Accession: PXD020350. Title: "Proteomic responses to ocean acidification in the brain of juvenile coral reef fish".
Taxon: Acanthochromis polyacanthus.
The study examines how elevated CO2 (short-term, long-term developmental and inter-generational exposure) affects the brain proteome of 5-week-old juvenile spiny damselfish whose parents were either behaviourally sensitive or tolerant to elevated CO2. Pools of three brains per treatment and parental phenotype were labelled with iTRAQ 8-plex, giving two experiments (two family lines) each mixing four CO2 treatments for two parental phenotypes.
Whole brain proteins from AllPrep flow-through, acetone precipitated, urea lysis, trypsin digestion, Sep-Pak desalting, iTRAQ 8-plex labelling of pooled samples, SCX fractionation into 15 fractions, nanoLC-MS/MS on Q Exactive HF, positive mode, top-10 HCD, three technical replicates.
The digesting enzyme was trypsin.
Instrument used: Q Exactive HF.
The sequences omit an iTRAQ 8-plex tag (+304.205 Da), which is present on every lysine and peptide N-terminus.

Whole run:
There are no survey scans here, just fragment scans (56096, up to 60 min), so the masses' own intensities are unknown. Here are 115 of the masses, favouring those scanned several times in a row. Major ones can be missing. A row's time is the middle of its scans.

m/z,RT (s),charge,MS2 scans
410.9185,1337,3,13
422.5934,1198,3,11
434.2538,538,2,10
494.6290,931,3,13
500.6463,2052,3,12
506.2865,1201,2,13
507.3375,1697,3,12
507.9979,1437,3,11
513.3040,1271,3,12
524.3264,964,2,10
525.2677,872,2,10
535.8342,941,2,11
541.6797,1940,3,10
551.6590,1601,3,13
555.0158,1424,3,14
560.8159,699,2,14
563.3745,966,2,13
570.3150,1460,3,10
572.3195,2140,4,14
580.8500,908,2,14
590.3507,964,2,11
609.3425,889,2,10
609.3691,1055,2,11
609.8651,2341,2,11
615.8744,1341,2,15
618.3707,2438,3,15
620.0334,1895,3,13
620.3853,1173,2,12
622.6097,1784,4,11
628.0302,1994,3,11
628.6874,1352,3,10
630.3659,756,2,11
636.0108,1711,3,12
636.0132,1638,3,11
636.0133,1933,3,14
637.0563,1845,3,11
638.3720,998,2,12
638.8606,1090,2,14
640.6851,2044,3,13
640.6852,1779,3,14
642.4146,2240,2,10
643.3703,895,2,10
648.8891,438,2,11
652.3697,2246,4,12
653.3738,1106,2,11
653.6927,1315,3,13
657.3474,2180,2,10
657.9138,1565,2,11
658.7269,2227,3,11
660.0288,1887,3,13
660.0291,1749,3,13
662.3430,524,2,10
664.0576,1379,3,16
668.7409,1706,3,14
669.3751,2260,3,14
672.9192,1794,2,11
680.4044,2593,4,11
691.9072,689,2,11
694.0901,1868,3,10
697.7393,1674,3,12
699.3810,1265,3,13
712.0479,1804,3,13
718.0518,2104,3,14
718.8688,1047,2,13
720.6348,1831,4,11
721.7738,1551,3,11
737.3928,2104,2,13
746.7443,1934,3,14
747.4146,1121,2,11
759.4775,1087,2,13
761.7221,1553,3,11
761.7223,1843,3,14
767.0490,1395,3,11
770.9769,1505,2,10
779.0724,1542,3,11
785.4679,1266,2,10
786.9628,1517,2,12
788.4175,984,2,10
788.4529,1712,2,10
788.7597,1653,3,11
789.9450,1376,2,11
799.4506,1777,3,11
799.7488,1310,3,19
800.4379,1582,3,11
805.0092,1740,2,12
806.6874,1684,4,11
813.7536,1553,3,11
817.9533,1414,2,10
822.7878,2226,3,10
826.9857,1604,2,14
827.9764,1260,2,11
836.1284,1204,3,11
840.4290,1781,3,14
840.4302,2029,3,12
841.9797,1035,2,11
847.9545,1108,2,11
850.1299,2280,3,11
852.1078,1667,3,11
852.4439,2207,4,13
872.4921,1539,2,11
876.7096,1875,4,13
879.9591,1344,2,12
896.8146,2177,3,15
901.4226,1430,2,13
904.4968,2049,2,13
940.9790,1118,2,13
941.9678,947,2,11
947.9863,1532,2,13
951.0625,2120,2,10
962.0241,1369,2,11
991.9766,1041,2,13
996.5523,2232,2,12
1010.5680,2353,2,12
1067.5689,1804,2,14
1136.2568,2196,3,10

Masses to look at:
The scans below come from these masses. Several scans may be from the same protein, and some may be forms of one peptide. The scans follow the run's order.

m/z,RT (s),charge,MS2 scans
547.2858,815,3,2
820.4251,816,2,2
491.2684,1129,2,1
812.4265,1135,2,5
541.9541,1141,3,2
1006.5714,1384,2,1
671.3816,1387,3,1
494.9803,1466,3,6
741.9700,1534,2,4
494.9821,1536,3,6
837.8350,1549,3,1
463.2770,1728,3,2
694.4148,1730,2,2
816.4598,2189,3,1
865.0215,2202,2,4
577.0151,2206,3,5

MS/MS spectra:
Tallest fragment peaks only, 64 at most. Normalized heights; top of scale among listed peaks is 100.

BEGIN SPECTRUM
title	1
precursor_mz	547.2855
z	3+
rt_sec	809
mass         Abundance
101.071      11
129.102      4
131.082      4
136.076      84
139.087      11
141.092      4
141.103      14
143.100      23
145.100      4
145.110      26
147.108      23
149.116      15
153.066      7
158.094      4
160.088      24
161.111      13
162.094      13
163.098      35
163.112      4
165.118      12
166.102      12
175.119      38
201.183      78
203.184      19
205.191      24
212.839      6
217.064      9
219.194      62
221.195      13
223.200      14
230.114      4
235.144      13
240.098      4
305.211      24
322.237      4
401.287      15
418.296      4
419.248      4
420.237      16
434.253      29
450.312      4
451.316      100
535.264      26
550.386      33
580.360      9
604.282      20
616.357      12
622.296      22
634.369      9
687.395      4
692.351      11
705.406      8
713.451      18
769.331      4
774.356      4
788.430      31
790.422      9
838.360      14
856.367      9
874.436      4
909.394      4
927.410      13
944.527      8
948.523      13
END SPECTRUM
Peak identities: 451.316 y1 +K, 550.386 y2 +V, 713.451 y3 +Y, 420.237 b1 +D, 535.264 b2 +D, 622.296 b3 +S, 769.331 b4 +M[Oxidation], 856.367 b5 +S, 927.410 b6 +A, 604.282 b3-H2O, 838.360 b5-H2O, 909.394 b6-H2O, 136.076 imm(Y), 305.211 tag ion
Proposed sequence: DDSM[Oxidation]SAYVK (prob. 99%)
From: Acyl-CoA binding domain containing 7 (A0A3Q1FUJ5)

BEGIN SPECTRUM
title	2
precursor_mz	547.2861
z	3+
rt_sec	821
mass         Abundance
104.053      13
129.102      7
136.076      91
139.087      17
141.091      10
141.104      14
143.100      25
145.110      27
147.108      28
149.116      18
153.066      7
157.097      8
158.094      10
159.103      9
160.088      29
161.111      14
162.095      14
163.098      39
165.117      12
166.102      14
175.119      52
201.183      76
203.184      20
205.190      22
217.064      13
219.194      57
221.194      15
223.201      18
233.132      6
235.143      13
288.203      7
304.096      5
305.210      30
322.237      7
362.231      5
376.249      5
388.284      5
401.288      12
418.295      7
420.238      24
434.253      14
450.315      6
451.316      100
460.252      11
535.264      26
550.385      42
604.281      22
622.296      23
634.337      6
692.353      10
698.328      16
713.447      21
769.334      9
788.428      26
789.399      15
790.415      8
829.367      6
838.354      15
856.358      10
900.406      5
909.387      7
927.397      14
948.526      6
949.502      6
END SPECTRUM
Same precursor as scan 1 and at about the same time. Recurring here: that scan's b2, b3, b4, b5, b6, y1, y2 and y3.
Peak identities: 451.316 y1 +K, 550.385 y2 +V, 713.447 y3 +Y, 420.238 b1 +D, 535.264 b2 +D, 622.296 b3 +S, 769.334 b4 +M[Oxidation], 856.358 b5 +S, 927.397 b6 +A, 604.281 b3-H2O, 838.354 b5-H2O, 909.387 b6-H2O, 104.053 imm(M), 136.076 imm(Y), 305.210 tag ion
Proposed sequence: DDSM[Oxidation]SAYVK (prob. 99%)
From: Acyl-CoA binding domain containing 7 (A0A3Q1FUJ5)

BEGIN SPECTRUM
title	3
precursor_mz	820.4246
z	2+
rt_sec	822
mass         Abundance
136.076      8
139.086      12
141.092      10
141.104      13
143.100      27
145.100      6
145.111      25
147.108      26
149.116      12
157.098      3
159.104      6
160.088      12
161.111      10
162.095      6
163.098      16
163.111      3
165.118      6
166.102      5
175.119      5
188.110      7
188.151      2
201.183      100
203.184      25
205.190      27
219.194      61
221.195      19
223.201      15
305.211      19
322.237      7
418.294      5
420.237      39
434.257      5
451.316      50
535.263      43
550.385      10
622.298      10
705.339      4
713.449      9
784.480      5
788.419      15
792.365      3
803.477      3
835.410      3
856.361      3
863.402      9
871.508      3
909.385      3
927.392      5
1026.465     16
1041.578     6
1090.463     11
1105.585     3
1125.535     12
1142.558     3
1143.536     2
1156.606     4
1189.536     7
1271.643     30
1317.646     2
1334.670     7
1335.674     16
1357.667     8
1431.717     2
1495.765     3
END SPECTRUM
Same neutral mass as scan 1, in a different charge state and at about the same time. The peaks in common include scan 1's b1, b2, b3, b5, b6, y1, y2 and y3.
Peak identities: 451.316 y1 +K, 550.385 y2 +V, 713.449 y3 +Y, 784.480 y4 +A, 871.508 y5 +S, 1105.585 y7 +SM[Oxidation], 420.237 b1 +D, 535.263 b2 +D, 622.298 b3 +S, 856.361 b5 +M[Oxidation]S, 927.392 b6 +A, 1090.463 b7 +Y, 1189.536 b8 +V, 1041.578 y7-CH4SO, 1156.606 y8-CH4SO, 792.365 b5-CH4SO, 863.402 b6-CH4SO, 909.385 b6-H2O, 1026.465 b7-CH4SO, 1125.535 b8-CH4SO, 788.419 precursor-CH4SO++, 136.076 imm(Y), 305.211 tag ion
Proposed sequence: DDSM[Oxidation]SAYVK (prob. 99%)
From: Acyl-CoA binding domain containing 7 (A0A3Q1FUJ5)

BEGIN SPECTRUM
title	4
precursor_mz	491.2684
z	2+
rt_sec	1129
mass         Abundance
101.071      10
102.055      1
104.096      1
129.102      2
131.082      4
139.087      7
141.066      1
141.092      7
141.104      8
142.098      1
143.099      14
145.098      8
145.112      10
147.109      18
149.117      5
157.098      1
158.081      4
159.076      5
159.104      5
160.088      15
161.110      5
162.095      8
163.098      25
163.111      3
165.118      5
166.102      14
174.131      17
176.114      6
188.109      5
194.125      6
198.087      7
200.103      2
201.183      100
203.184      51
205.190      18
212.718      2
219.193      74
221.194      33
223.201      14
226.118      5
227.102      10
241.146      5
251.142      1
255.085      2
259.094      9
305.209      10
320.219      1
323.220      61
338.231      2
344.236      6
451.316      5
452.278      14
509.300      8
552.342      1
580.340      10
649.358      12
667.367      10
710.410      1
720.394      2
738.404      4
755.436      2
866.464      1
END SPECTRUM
Peak identities: 452.278 b1 +F, 509.300 b2 +G, 580.340 b3 +A, 667.367 b4 +S, 738.404 b5 +A, 866.464 b6 +Q, 226.118 y2-H2O, 227.102 y2-NH3, 649.358 b4-H2O, 720.394 b5-H2O, 552.342 a3, 710.410 a5, 101.071 imm(Q), 305.209 tag ion
Proposed sequence: FGASAQP (prob. 90%)
From: ST13 Hsp70 interacting protein (A0A3Q1F3R8)

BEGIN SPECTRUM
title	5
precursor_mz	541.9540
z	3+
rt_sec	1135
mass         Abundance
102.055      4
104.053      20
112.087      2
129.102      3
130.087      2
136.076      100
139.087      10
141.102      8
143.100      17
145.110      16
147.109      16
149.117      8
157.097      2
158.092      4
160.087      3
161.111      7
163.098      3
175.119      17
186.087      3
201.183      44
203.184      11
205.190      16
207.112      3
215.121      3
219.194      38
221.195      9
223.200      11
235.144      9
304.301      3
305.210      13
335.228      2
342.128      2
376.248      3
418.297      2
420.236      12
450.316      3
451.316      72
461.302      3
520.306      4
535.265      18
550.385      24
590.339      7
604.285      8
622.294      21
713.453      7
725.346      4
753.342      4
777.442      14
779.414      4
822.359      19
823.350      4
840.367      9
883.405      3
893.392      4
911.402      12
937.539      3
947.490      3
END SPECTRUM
Compared with scan 3, the neutral mass is about 15.99 Da lighter. Recurring here: that scan's b1, b2, b3, y1, y2 and y3. Shifted by that mass: that scan's b5 to 840.367, b6 to 911.402.
Peak identities: 451.316 y1 +K, 550.385 y2 +V, 713.453 y3 +Y, 420.236 b1 +D, 535.265 b2 +D, 622.294 b3 +S, 753.342 b4 +M, 840.367 b5 +S, 911.402 b6 +A, 604.285 b3-H2O, 822.359 b5-H2O, 893.392 b6-H2O, 725.346 a4, 883.405 a6, 104.053 imm(M), 136.076 imm(Y), 305.210 tag ion
Proposed sequence: DDSMSAYVK (prob. 99%)
From: Acyl-CoA binding domain containing 7 (A0A3Q1FUJ5)

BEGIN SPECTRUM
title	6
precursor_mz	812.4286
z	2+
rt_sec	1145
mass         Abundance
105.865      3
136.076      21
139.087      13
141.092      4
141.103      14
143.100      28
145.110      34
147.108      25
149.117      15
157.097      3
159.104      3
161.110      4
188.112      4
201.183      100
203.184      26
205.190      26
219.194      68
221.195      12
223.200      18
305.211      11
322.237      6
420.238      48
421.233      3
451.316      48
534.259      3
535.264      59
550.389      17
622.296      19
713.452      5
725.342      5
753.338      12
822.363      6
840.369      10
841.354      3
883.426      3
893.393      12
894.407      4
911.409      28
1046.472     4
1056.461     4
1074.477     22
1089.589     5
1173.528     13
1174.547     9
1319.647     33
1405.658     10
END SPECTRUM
The same neutral mass as scan 5, at another charge and at about the same time. The peaks in common include that scan's b2, b3, b4, b5, b6, y1, y2 and y3.
Peak identities: 451.316 y1 +K, 550.389 y2 +V, 713.452 y3 +Y, 1089.589 y7, 420.238 b1 +D, 535.264 b2 +D, 622.296 b3 +S, 753.338 b4 +M, 840.369 b5 +S, 911.409 b6 +A, 1074.477 b7 +Y, 1173.528 b8 +V, 822.363 b5-H2O, 893.393 b6-H2O, 1056.461 b7-H2O, 725.342 a4, 1046.472 a7, 136.076 imm(Y), 305.211 tag ion
Proposed sequence: DDSMSAYVK (prob. 99%)
From: Acyl-CoA binding domain containing 7 (A0A3Q1FUJ5)

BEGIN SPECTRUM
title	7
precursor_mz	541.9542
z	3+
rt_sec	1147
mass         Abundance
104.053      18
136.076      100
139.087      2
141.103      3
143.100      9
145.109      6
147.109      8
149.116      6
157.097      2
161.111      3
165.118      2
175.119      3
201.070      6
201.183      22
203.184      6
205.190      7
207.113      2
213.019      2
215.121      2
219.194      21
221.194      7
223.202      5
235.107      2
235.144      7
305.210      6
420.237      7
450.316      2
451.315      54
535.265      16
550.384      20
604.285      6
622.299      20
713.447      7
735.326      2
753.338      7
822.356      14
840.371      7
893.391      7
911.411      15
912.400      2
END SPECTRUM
Same precursor as scan 5 and at about the same time. The peaks in common include scan 5's b2, b3, b4, b5, b6, y1, y2 and y3.
Peak identities: 451.315 y1 +K, 550.384 y2 +V, 713.447 y3 +Y, 420.237 b1 +D, 535.265 b2 +D, 622.299 b3 +S, 753.338 b4 +M, 840.371 b5 +S, 911.411 b6 +A, 604.285 b3-H2O, 735.326 b4-H2O, 822.356 b5-H2O, 893.391 b6-H2O, 207.113 int. AY-CO, 235.107 int. AY, 104.053 imm(M), 136.076 imm(Y), 305.210 tag ion
Proposed sequence: DDSMSAYVK (prob. 99%)
From: Acyl-CoA binding domain containing 7 (A0A3Q1FUJ5)

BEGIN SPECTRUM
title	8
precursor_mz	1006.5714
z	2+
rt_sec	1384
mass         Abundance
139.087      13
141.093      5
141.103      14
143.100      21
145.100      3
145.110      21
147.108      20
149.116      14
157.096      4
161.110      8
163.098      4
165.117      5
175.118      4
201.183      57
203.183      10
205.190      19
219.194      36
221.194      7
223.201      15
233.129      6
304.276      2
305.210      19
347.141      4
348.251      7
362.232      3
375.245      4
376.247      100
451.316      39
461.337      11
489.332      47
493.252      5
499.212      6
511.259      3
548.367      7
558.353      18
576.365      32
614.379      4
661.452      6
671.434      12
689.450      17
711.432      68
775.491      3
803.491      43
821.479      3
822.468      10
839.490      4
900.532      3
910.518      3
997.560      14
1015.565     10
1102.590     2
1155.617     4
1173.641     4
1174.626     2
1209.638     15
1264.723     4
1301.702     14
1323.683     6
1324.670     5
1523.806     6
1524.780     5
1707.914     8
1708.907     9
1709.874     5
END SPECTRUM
Peak identities: 451.316 y1 +K, 614.379 y2 +Y, 711.432 y3 +P, 839.490 y4 +Q, 910.518 y5 +A, 997.560 y6 +S, 1209.638 y8 +PD, 1323.683 y9 +N, 1523.806 y11 +SI, 376.247 b1 +A, 489.332 b2 +I, 576.365 b3 +S, 689.450 b4 +I, 803.491 b5 +N, 900.532 b6 +P, 1015.565 b7 +D, 1102.590 b8 +S, 1173.641 b9 +A, 1301.702 b10 +Q, 821.479 y4-H2O, 822.468 y4-NH3, 558.353 b3-H2O, 671.434 b4-H2O, 1155.617 b9-H2O, 348.251 a1, 461.337 a2, 548.367 a3, 661.452 a4, 775.491 a5, 499.212 int. PDSAQ, 305.210 tag ion
Proposed sequence: AISINPDSAQPYK (prob. 99%)
From: ST13 Hsp70 interacting protein (A0A3Q1F3R8)

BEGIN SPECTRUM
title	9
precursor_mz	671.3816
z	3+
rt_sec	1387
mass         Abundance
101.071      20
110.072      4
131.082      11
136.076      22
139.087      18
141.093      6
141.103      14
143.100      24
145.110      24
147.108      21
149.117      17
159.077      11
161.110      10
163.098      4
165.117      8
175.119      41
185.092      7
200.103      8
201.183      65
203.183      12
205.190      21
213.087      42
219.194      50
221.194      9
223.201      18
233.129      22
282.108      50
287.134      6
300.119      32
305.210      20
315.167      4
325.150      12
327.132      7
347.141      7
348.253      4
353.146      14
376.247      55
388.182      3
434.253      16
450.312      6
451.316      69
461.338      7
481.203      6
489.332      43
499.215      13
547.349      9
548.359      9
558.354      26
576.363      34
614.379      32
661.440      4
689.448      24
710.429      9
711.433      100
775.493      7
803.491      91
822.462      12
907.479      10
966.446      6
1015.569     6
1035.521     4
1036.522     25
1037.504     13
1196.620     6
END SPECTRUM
Same neutral mass as scan 8, in a different charge state and at about the same time. Shared peaks include that scan's b2, b3, b4, b5, b7, y1, y2 and y3.
Peak identities: 451.316 y1 +K, 614.379 y2 +Y, 711.433 y3 +P, 376.247 b1 +A, 489.332 b2 +I, 576.363 b3 +S, 689.448 b4 +I, 803.491 b5 +N, 1015.569 b7 +PD, 822.462 y4-NH3, 558.354 b3-H2O, 348.253 a1, 461.338 a2, 775.493 a5, 131.082 int. SA-CO, 159.077 int. SA, 185.092 int. PD-CO, 200.103 int. AQ, 213.087 int. PD, 282.108 int. PDS-H2O, 287.134 int. SAQ, 300.119 int. PDS, 315.167 int. SIN, 499.215 int. PDSAQ, 101.071 imm(Q), 136.076 imm(Y), 305.210 tag ion
Proposed sequence: AISINPDSAQPYK (prob. 99%)
From: ST13 Hsp70 interacting protein (A0A3Q1F3R8)

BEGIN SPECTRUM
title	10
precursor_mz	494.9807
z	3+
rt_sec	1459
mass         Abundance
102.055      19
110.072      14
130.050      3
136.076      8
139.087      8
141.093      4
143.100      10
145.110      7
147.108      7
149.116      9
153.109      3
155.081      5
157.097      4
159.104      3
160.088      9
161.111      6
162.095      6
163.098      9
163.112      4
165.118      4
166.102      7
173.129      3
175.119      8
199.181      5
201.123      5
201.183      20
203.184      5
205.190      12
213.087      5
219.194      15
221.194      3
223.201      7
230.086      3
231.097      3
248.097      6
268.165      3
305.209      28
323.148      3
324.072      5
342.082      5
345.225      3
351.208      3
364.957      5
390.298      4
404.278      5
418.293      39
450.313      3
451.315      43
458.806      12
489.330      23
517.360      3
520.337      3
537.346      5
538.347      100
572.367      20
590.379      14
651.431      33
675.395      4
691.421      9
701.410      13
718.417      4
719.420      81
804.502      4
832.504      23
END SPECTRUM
Peak identities: 451.315 y1 +K, 538.347 y2 +S, 651.431 y3 +I, 418.293 b1 +L, 489.330 b2 +A, 590.379 b3 +T, 719.420 b4 +E, 832.504 b5 +I, 520.337 y2-H2O, 572.367 b3-H2O, 701.410 b4-H2O, 390.298 a1, 691.421 a4, 173.129 int. IS-CO, 201.123 int. IS, 213.087 int. TE-H2O, 231.097 int. TE, 102.055 imm(E), 305.209 tag ion
Proposed sequence: LATEIISK (prob. 99%)
From: Acyl-CoA binding domain containing 7 (A0A3Q1FUJ5)

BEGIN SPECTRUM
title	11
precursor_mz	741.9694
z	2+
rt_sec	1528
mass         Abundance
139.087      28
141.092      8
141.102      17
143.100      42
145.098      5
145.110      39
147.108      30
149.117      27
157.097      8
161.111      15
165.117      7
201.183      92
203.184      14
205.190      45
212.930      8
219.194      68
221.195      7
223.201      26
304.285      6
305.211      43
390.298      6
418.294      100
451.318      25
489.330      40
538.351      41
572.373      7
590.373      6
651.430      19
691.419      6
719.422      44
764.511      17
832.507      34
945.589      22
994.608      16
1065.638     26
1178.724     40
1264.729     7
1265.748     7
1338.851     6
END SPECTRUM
The same neutral mass as scan 10, at another charge. Recurring here: scan 10's b1, b2, b3, b4, b5, y1, y2 and y3.
Peak identities: 451.318 y1 +K, 538.351 y2 +S, 651.430 y3 +I, 764.511 y4 +I, 994.608 y6 +TE, 1065.638 y7 +A, 418.294 b1 +L, 489.330 b2 +A, 590.373 b3 +T, 719.422 b4 +E, 832.507 b5 +I, 945.589 b6 +I, 572.373 b3-H2O, 390.298 a1, 305.211 tag ion
Proposed sequence: LATEIISK (prob. 99%)
From: Acyl-CoA binding domain containing 7 (A0A3Q1FUJ5)

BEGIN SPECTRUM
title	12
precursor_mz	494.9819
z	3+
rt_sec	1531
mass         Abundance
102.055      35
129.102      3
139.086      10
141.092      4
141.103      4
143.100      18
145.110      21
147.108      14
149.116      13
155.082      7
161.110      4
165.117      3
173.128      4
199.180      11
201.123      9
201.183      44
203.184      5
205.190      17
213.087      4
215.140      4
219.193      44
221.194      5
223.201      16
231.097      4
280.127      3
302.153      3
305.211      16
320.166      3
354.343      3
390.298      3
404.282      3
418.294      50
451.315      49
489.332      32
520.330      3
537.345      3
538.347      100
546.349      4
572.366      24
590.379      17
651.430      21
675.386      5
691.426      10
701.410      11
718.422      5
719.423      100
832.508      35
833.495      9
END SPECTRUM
Same neutral mass as scan 11, in a different charge state and at about the same time. Shared peaks include that scan's b1, b2, b3, b4, b5, y1, y2 and y3.
Peak identities: 451.315 y1 +K, 538.347 y2 +S, 651.430 y3 +I, 418.294 b1 +L, 489.332 b2 +A, 590.379 b3 +T, 719.423 b4 +E, 832.508 b5 +I, 572.366 b3-H2O, 701.410 b4-H2O, 390.298 a1, 691.426 a4, 173.128 int. IS-CO, 201.123 int. IS, 213.087 int. TE-H2O, 231.097 int. TE, 102.055 imm(E), 305.211 tag ion
Proposed sequence: LATEIISK (prob. 99%)
From: Acyl-CoA binding domain containing 7 (A0A3Q1FUJ5)

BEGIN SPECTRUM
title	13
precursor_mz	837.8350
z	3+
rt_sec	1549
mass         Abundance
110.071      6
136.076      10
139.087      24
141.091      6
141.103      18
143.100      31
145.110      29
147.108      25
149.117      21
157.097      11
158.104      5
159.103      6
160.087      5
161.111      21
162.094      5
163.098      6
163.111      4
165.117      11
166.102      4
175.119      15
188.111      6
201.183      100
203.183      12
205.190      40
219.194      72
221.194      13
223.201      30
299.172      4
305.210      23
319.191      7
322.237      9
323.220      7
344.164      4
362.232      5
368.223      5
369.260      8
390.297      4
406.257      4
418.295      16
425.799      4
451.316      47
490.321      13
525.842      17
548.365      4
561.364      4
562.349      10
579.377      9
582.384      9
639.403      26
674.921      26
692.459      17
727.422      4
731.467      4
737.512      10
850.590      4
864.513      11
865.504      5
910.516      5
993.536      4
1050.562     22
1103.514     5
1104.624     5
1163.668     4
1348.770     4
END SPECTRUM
Peak identities: 451.316 y1 +K, 579.377 y2 +Q, 692.459 y3 +L, 864.513 y5 +GD, 993.536 y6 +E, 1050.562 y7 +G, 1163.668 y8 +L, 737.512 b1 +K, 369.260 b1++, 850.590 b2 +I, 425.799 b2++, 490.321 b3++ +E, 525.842 b4++ +A, 582.384 b5++ +I, 639.403 b6++ +N, 674.921 b7++ +A, 731.467 b8++ +L, 910.516 b12++, 561.364 y2-H2O, 562.349 y2-NH3, 299.172 int. AIN, 305.210 tag ion
Proposed sequence: KIEAINALGEGDLQK (prob. 99%)
From: ST13 Hsp70 interacting protein (A0A3Q1F3R8)

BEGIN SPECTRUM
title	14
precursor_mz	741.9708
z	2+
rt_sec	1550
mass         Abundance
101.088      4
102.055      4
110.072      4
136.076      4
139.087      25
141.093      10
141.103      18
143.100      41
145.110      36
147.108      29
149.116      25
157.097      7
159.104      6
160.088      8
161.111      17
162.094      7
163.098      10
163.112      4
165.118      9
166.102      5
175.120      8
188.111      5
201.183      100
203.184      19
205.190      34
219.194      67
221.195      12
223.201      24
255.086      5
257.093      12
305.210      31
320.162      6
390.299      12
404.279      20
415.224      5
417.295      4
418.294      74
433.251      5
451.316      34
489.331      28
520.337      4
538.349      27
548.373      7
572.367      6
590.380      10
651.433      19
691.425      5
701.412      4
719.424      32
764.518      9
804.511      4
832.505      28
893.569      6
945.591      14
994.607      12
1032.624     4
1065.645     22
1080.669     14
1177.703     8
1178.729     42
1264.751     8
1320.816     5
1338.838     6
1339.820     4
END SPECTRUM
Same precursor as scan 11 and at about the same time. Shared peaks include scan 11's b5, b6, y1, y2, y3, y4, y6 and y7.
Peak identities: 451.316 y1 +K, 538.349 y2 +S, 651.433 y3 +I, 764.518 y4 +I, 994.607 y6 +TE, 1065.645 y7 +A, 418.294 b1 +L, 489.331 b2 +A, 590.380 b3 +T, 719.424 b4 +E, 832.505 b5 +I, 945.591 b6 +I, 1032.624 b7 +S, 520.337 y2-H2O, 572.367 b3-H2O, 701.412 b4-H2O, 390.299 a1, 691.425 a4, 804.511 a5, 102.055 imm(E), 305.210 tag ion
Proposed sequence: LATEIISK (prob. 99%)
From: Acyl-CoA binding domain containing 7 (A0A3Q1FUJ5)

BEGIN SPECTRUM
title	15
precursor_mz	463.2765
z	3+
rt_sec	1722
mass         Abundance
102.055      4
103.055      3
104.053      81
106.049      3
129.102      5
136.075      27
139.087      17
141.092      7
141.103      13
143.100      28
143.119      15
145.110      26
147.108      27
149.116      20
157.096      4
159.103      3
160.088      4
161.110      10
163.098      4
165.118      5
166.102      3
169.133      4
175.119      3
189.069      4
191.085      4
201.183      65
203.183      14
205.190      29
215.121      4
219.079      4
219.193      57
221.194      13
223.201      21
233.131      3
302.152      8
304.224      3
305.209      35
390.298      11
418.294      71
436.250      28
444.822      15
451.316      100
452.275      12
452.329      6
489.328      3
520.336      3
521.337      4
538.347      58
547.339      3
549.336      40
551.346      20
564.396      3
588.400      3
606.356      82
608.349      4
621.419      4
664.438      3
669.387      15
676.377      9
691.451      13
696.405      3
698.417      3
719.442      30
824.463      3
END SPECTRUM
Peak identities: 451.316 y1 +K, 538.347 y2 +S, 669.387 y3 +M, 418.294 b1 +I, 549.336 b2 +M, 606.356 b3 +G, 719.442 b4 +L, 520.336 y2-H2O, 390.298 a1, 521.337 a2, 189.069 int. MG, 191.085 int. MS-CO, 219.079 int. MS, 302.152 int. MGL, 104.053 imm(M), 305.209 tag ion
Proposed sequence: IMGLMSK (prob. 90%)
From: ST13 Hsp70 interacting protein (A0A3Q1F3R8)

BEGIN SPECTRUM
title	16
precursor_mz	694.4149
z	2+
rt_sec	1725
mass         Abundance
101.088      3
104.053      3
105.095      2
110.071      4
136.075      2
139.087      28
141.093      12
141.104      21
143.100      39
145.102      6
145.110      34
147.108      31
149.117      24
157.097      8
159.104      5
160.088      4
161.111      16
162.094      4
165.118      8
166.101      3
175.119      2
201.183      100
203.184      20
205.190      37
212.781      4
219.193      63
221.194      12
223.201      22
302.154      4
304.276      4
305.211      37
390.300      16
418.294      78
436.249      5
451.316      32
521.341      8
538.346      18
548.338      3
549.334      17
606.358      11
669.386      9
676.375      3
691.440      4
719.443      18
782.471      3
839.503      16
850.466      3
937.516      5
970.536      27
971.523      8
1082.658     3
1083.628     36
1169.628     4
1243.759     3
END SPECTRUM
Same neutral mass as scan 15, at another charge and at about the same time. The peaks in common include scan 15's b1, b2, b3, b4, y1, y2 and y3.
Peak identities: 451.316 y1 +K, 538.346 y2 +S, 669.386 y3 +M, 782.471 y4 +L, 839.503 y5 +G, 970.536 y6 +M, 418.294 b1 +I, 549.334 b2 +M, 606.358 b3 +G, 719.443 b4 +L, 937.516 b6 +MS, 390.300 a1, 521.341 a2, 691.440 a4, 302.154 int. MGL, 104.053 imm(M), 305.211 tag ion
Proposed sequence: IMGLMSK (prob. 99%)
From: ST13 Hsp70 interacting protein (A0A3Q1F3R8)

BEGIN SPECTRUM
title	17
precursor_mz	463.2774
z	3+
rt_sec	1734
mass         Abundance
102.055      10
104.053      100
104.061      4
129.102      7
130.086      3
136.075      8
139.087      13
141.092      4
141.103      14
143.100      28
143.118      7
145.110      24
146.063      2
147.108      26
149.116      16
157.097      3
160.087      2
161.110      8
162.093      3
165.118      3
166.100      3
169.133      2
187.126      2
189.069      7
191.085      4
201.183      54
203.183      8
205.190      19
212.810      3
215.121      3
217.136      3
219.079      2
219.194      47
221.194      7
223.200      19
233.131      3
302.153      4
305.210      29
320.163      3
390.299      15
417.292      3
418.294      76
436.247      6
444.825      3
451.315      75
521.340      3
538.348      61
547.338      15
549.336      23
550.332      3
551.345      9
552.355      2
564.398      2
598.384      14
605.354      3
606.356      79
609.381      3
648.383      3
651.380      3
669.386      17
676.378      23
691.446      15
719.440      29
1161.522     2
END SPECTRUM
Same precursor as scan 15 and at about the same time. Shared peaks include that scan's b1, b2, b3, b4, y1, y2 and y3.
Peak identities: 451.315 y1 +K, 538.348 y2 +S, 669.386 y3 +M, 418.294 b1 +I, 549.336 b2 +M, 606.356 b3 +G, 719.440 b4 +L, 651.380 y3-H2O, 390.299 a1, 521.340 a2, 691.446 a4, 189.069 int. MG, 191.085 int. MS-CO, 219.079 int. MS, 302.153 int. MGL, 104.053 imm(M), 305.210 tag ion
Proposed sequence: IMGLMSK (prob. 99%)
From: ST13 Hsp70 interacting protein (A0A3Q1F3R8)

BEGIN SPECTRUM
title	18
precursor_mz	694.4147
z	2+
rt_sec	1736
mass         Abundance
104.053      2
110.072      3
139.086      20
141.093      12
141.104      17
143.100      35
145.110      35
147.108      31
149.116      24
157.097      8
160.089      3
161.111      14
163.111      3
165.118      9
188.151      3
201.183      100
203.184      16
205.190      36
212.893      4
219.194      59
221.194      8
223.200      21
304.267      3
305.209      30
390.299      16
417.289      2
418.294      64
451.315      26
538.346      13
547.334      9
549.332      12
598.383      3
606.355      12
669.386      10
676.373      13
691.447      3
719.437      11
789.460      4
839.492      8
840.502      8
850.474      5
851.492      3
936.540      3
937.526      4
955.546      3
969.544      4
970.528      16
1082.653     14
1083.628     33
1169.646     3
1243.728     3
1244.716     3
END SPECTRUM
The same precursor as scan 16 and at about the same time. Recurring here: that scan's b2, b3, b4, y1, y2, y3, y5 and y6.
Peak identities: 451.315 y1 +K, 538.346 y2 +S, 669.386 y3 +M, 839.492 y5 +GL, 970.528 y6 +M, 418.294 b1 +I, 549.332 b2 +M, 606.355 b3 +G, 719.437 b4 +L, 850.474 b5 +M, 390.299 a1, 691.447 a4, 104.053 imm(M), 305.209 tag ion, 840.502 y5 isotope
Proposed sequence: IMGLMSK (prob. 99%)
From: ST13 Hsp70 interacting protein (A0A3Q1F3R8)

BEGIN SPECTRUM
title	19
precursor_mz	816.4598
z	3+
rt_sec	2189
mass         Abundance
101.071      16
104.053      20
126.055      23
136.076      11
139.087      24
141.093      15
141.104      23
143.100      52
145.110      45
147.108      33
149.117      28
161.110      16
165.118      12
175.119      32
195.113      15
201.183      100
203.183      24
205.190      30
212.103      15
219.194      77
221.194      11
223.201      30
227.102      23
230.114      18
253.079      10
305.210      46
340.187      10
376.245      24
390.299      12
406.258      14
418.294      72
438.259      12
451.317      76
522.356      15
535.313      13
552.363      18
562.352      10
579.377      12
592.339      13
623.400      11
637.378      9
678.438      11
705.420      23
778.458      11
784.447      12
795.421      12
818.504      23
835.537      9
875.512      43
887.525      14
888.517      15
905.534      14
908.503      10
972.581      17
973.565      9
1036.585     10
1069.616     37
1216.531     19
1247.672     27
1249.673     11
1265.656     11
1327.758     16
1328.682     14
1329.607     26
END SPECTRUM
Peak identities: 451.317 y1 +K, 552.363 y2 +T, 778.458 y4 +PE, 875.512 y5 +P, 438.259 y5++, 1069.616 y7 +PP, 535.313 y7++, 406.258 b1 +T, 592.339 b2 +W, 705.420 b3 +L, 818.504 b4 +L, 905.534 b5 +S, 1036.585 b6 +M, 887.525 b5-H2O, 1247.672 b9-H2O, 212.103 int. GAT-H2O, 230.114 int. GAT, 104.053 imm(M), 305.210 tag ion
Proposed sequence: TWLLSMGATIPPPPETK (prob. 90%)
From: ST13 Hsp70 interacting protein (A0A3Q1F3R8)

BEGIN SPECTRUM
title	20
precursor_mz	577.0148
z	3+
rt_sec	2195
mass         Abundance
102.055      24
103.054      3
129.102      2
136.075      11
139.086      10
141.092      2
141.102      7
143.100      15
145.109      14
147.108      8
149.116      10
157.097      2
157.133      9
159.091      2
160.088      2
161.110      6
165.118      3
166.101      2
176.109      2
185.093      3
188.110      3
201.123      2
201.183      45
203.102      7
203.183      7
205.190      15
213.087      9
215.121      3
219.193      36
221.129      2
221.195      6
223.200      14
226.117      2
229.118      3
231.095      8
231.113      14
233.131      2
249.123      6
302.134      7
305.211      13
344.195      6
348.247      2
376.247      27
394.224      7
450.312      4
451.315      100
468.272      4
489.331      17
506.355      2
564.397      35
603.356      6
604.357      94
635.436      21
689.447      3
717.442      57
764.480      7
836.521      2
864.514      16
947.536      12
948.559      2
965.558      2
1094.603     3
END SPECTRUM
Peak identities: 451.315 y1 +K, 564.397 y2 +I, 635.436 y3 +A, 764.480 y4 +E, 376.247 b1 +A, 489.331 b2 +L, 604.357 b3 +D, 717.442 b4 +L, 864.514 b5 +F, 965.558 b6 +T, 1094.603 b7 +E, 947.536 b6-H2O, 689.447 a4, 201.123 int. LD-CO, 203.102 int. TE-CO, 213.087 int. TE-H2O, 221.129 int. FT-CO, 229.118 int. LD, 231.095 int. TE, 231.113 int. FT-H2O, 249.123 int. FT, 302.134 int. TEA, 102.055 imm(E), 305.211 tag ion
Proposed sequence: ALDLFTEAIK (prob. 99%)
From: ST13 Hsp70 interacting protein (A0A3Q1F3R8)

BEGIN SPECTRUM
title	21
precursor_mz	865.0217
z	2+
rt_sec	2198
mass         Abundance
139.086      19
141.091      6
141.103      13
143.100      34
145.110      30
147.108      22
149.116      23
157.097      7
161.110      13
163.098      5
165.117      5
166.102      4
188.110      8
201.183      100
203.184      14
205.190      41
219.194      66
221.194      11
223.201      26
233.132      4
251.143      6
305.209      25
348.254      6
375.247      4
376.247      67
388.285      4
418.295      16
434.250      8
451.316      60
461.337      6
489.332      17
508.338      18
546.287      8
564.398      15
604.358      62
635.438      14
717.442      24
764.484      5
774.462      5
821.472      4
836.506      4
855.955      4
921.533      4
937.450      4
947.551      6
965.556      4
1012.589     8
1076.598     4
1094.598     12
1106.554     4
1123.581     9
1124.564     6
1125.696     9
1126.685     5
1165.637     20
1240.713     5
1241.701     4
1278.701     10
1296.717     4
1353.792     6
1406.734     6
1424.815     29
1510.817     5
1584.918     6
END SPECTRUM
Same neutral mass as scan 20, in a different charge state and at about the same time. Shared peaks include that scan's b3, b4, b6, b7, y1, y2, y3 and y4.
Peak identities: 451.316 y1 +K, 564.398 y2 +I, 635.438 y3 +A, 764.484 y4 +E, 1012.589 y6 +FT, 1240.713 y8 +DL, 1353.792 y9 +L, 376.247 b1 +A, 489.332 b2 +L, 604.358 b3 +D, 717.442 b4 +L, 965.556 b6 +FT, 1094.598 b7 +E, 1165.637 b8 +A, 1278.701 b9 +I, 947.551 b6-H2O, 1076.598 b7-H2O, 348.254 a1, 461.337 a2, 305.209 tag ion
Proposed sequence: ALDLFTEAIK (prob. 99%)
From: ST13 Hsp70 interacting protein (A0A3Q1F3R8)

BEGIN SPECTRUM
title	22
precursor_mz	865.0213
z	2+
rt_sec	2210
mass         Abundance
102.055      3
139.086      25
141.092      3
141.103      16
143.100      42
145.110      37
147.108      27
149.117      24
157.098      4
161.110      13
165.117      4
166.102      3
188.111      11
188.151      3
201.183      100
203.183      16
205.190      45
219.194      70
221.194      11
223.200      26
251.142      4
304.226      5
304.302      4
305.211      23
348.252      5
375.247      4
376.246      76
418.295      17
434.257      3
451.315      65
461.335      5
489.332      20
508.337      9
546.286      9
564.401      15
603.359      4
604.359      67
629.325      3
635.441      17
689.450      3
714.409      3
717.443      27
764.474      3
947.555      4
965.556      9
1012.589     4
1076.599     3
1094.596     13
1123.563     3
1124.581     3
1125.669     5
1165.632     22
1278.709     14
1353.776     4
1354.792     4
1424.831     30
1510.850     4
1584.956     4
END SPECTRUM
The same precursor as scan 21 and at about the same time. Shared peaks include scan 21's b8, b9, y1, y2, y3, y4, y6 and y9.
Peak identities: 451.315 y1 +K, 564.401 y2 +I, 635.441 y3 +A, 764.474 y4 +E, 1012.589 y6 +FT, 1125.669 y7 +L, 1353.776 y9 +LD, 376.246 b1 +A, 489.332 b2 +L, 604.359 b3 +D, 717.443 b4 +L, 965.556 b6 +FT, 1094.596 b7 +E, 1165.632 b8 +A, 1278.709 b9 +I, 947.555 b6-H2O, 1076.599 b7-H2O, 348.252 a1, 461.335 a2, 689.450 a4, 102.055 imm(E), 305.211 tag ion
Proposed sequence: ALDLFTEAIK (prob. 99%)
From: ST13 Hsp70 interacting protein (A0A3Q1F3R8)

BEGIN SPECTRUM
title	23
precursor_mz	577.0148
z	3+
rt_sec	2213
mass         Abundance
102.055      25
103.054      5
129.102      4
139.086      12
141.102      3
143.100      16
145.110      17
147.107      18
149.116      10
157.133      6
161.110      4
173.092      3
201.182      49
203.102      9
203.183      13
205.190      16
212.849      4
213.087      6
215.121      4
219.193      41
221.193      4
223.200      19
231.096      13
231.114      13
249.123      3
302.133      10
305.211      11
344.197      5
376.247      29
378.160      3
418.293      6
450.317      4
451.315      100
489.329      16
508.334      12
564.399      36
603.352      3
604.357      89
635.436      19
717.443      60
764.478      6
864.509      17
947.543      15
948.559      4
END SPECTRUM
Same precursor as scan 20 and at about the same time. Shared peaks include that scan's b2, b3, b4, b5, y1, y2, y3 and y4.
Peak identities: 451.315 y1 +K, 564.399 y2 +I, 635.436 y3 +A, 764.478 y4 +E, 376.247 b1 +A, 489.329 b2 +L, 604.357 b3 +D, 717.443 b4 +L, 864.509 b5 +F, 947.543 b6-H2O, 203.102 int. TE-CO, 213.087 int. TE-H2O, 231.096 int. TE, 249.123 int. FT, 302.133 int. TEA, 102.055 imm(E), 305.211 tag ion
Proposed sequence: ALDLFTEAIK (prob. 99%)
From: ST13 Hsp70 interacting protein (A0A3Q1F3R8)

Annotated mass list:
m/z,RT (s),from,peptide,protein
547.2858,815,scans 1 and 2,DDSM[Oxidation]SAYVK,Acyl-CoA binding domain containing 7 (A0A3Q1FUJ5)
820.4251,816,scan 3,DDSM[Oxidation]SAYVK,Acyl-CoA binding domain containing 7 (A0A3Q1FUJ5)
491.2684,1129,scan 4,FGASAQP,ST13 Hsp70 interacting protein (A0A3Q1F3R8)
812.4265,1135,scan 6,DDSMSAYVK,Acyl-CoA binding domain containing 7 (A0A3Q1FUJ5)
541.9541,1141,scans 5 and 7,DDSMSAYVK,Acyl-CoA binding domain containing 7 (A0A3Q1FUJ5)
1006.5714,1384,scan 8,AISINPDSAQPYK,ST13 Hsp70 interacting protein (A0A3Q1F3R8)
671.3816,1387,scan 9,AISINPDSAQPYK,ST13 Hsp70 interacting protein (A0A3Q1F3R8)
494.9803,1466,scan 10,LATEIISK,Acyl-CoA binding domain containing 7 (A0A3Q1FUJ5)
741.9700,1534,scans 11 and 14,LATEIISK,Acyl-CoA binding domain containing 7 (A0A3Q1FUJ5)
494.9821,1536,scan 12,LATEIISK,Acyl-CoA binding domain containing 7 (A0A3Q1FUJ5)
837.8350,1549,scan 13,KIEAINALGEGDLQK,ST13 Hsp70 interacting protein (A0A3Q1F3R8)
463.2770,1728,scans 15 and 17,IMGLMSK,ST13 Hsp70 interacting protein (A0A3Q1F3R8)
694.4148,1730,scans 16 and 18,IMGLMSK,ST13 Hsp70 interacting protein (A0A3Q1F3R8)
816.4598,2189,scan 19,TWLLSMGATIPPPPETK,ST13 Hsp70 interacting protein (A0A3Q1F3R8)
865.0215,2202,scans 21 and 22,ALDLFTEAIK,ST13 Hsp70 interacting protein (A0A3Q1F3R8)
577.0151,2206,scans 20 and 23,ALDLFTEAIK,ST13 Hsp70 interacting protein (A0A3Q1F3R8)

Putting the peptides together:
- Scans 1, 2, 3, 5, 6, 7, 10, 11, 12 and 14: 2 peptides of Acyl-CoA binding domain containing 7 (A0A3Q1FUJ5). These scans cover residues 69-85 of its 88 residues.
- Scans 4, 8, 9, 13, 15, 16, 17, 18, 19, 20, 21, 22 and 23: 6 peptides of ST13 Hsp70 interacting protein (A0A3Q1F3R8). These scans cover residues 33-49, 121-145, 177-189, 339-345 and 350-356 of its 356 residues.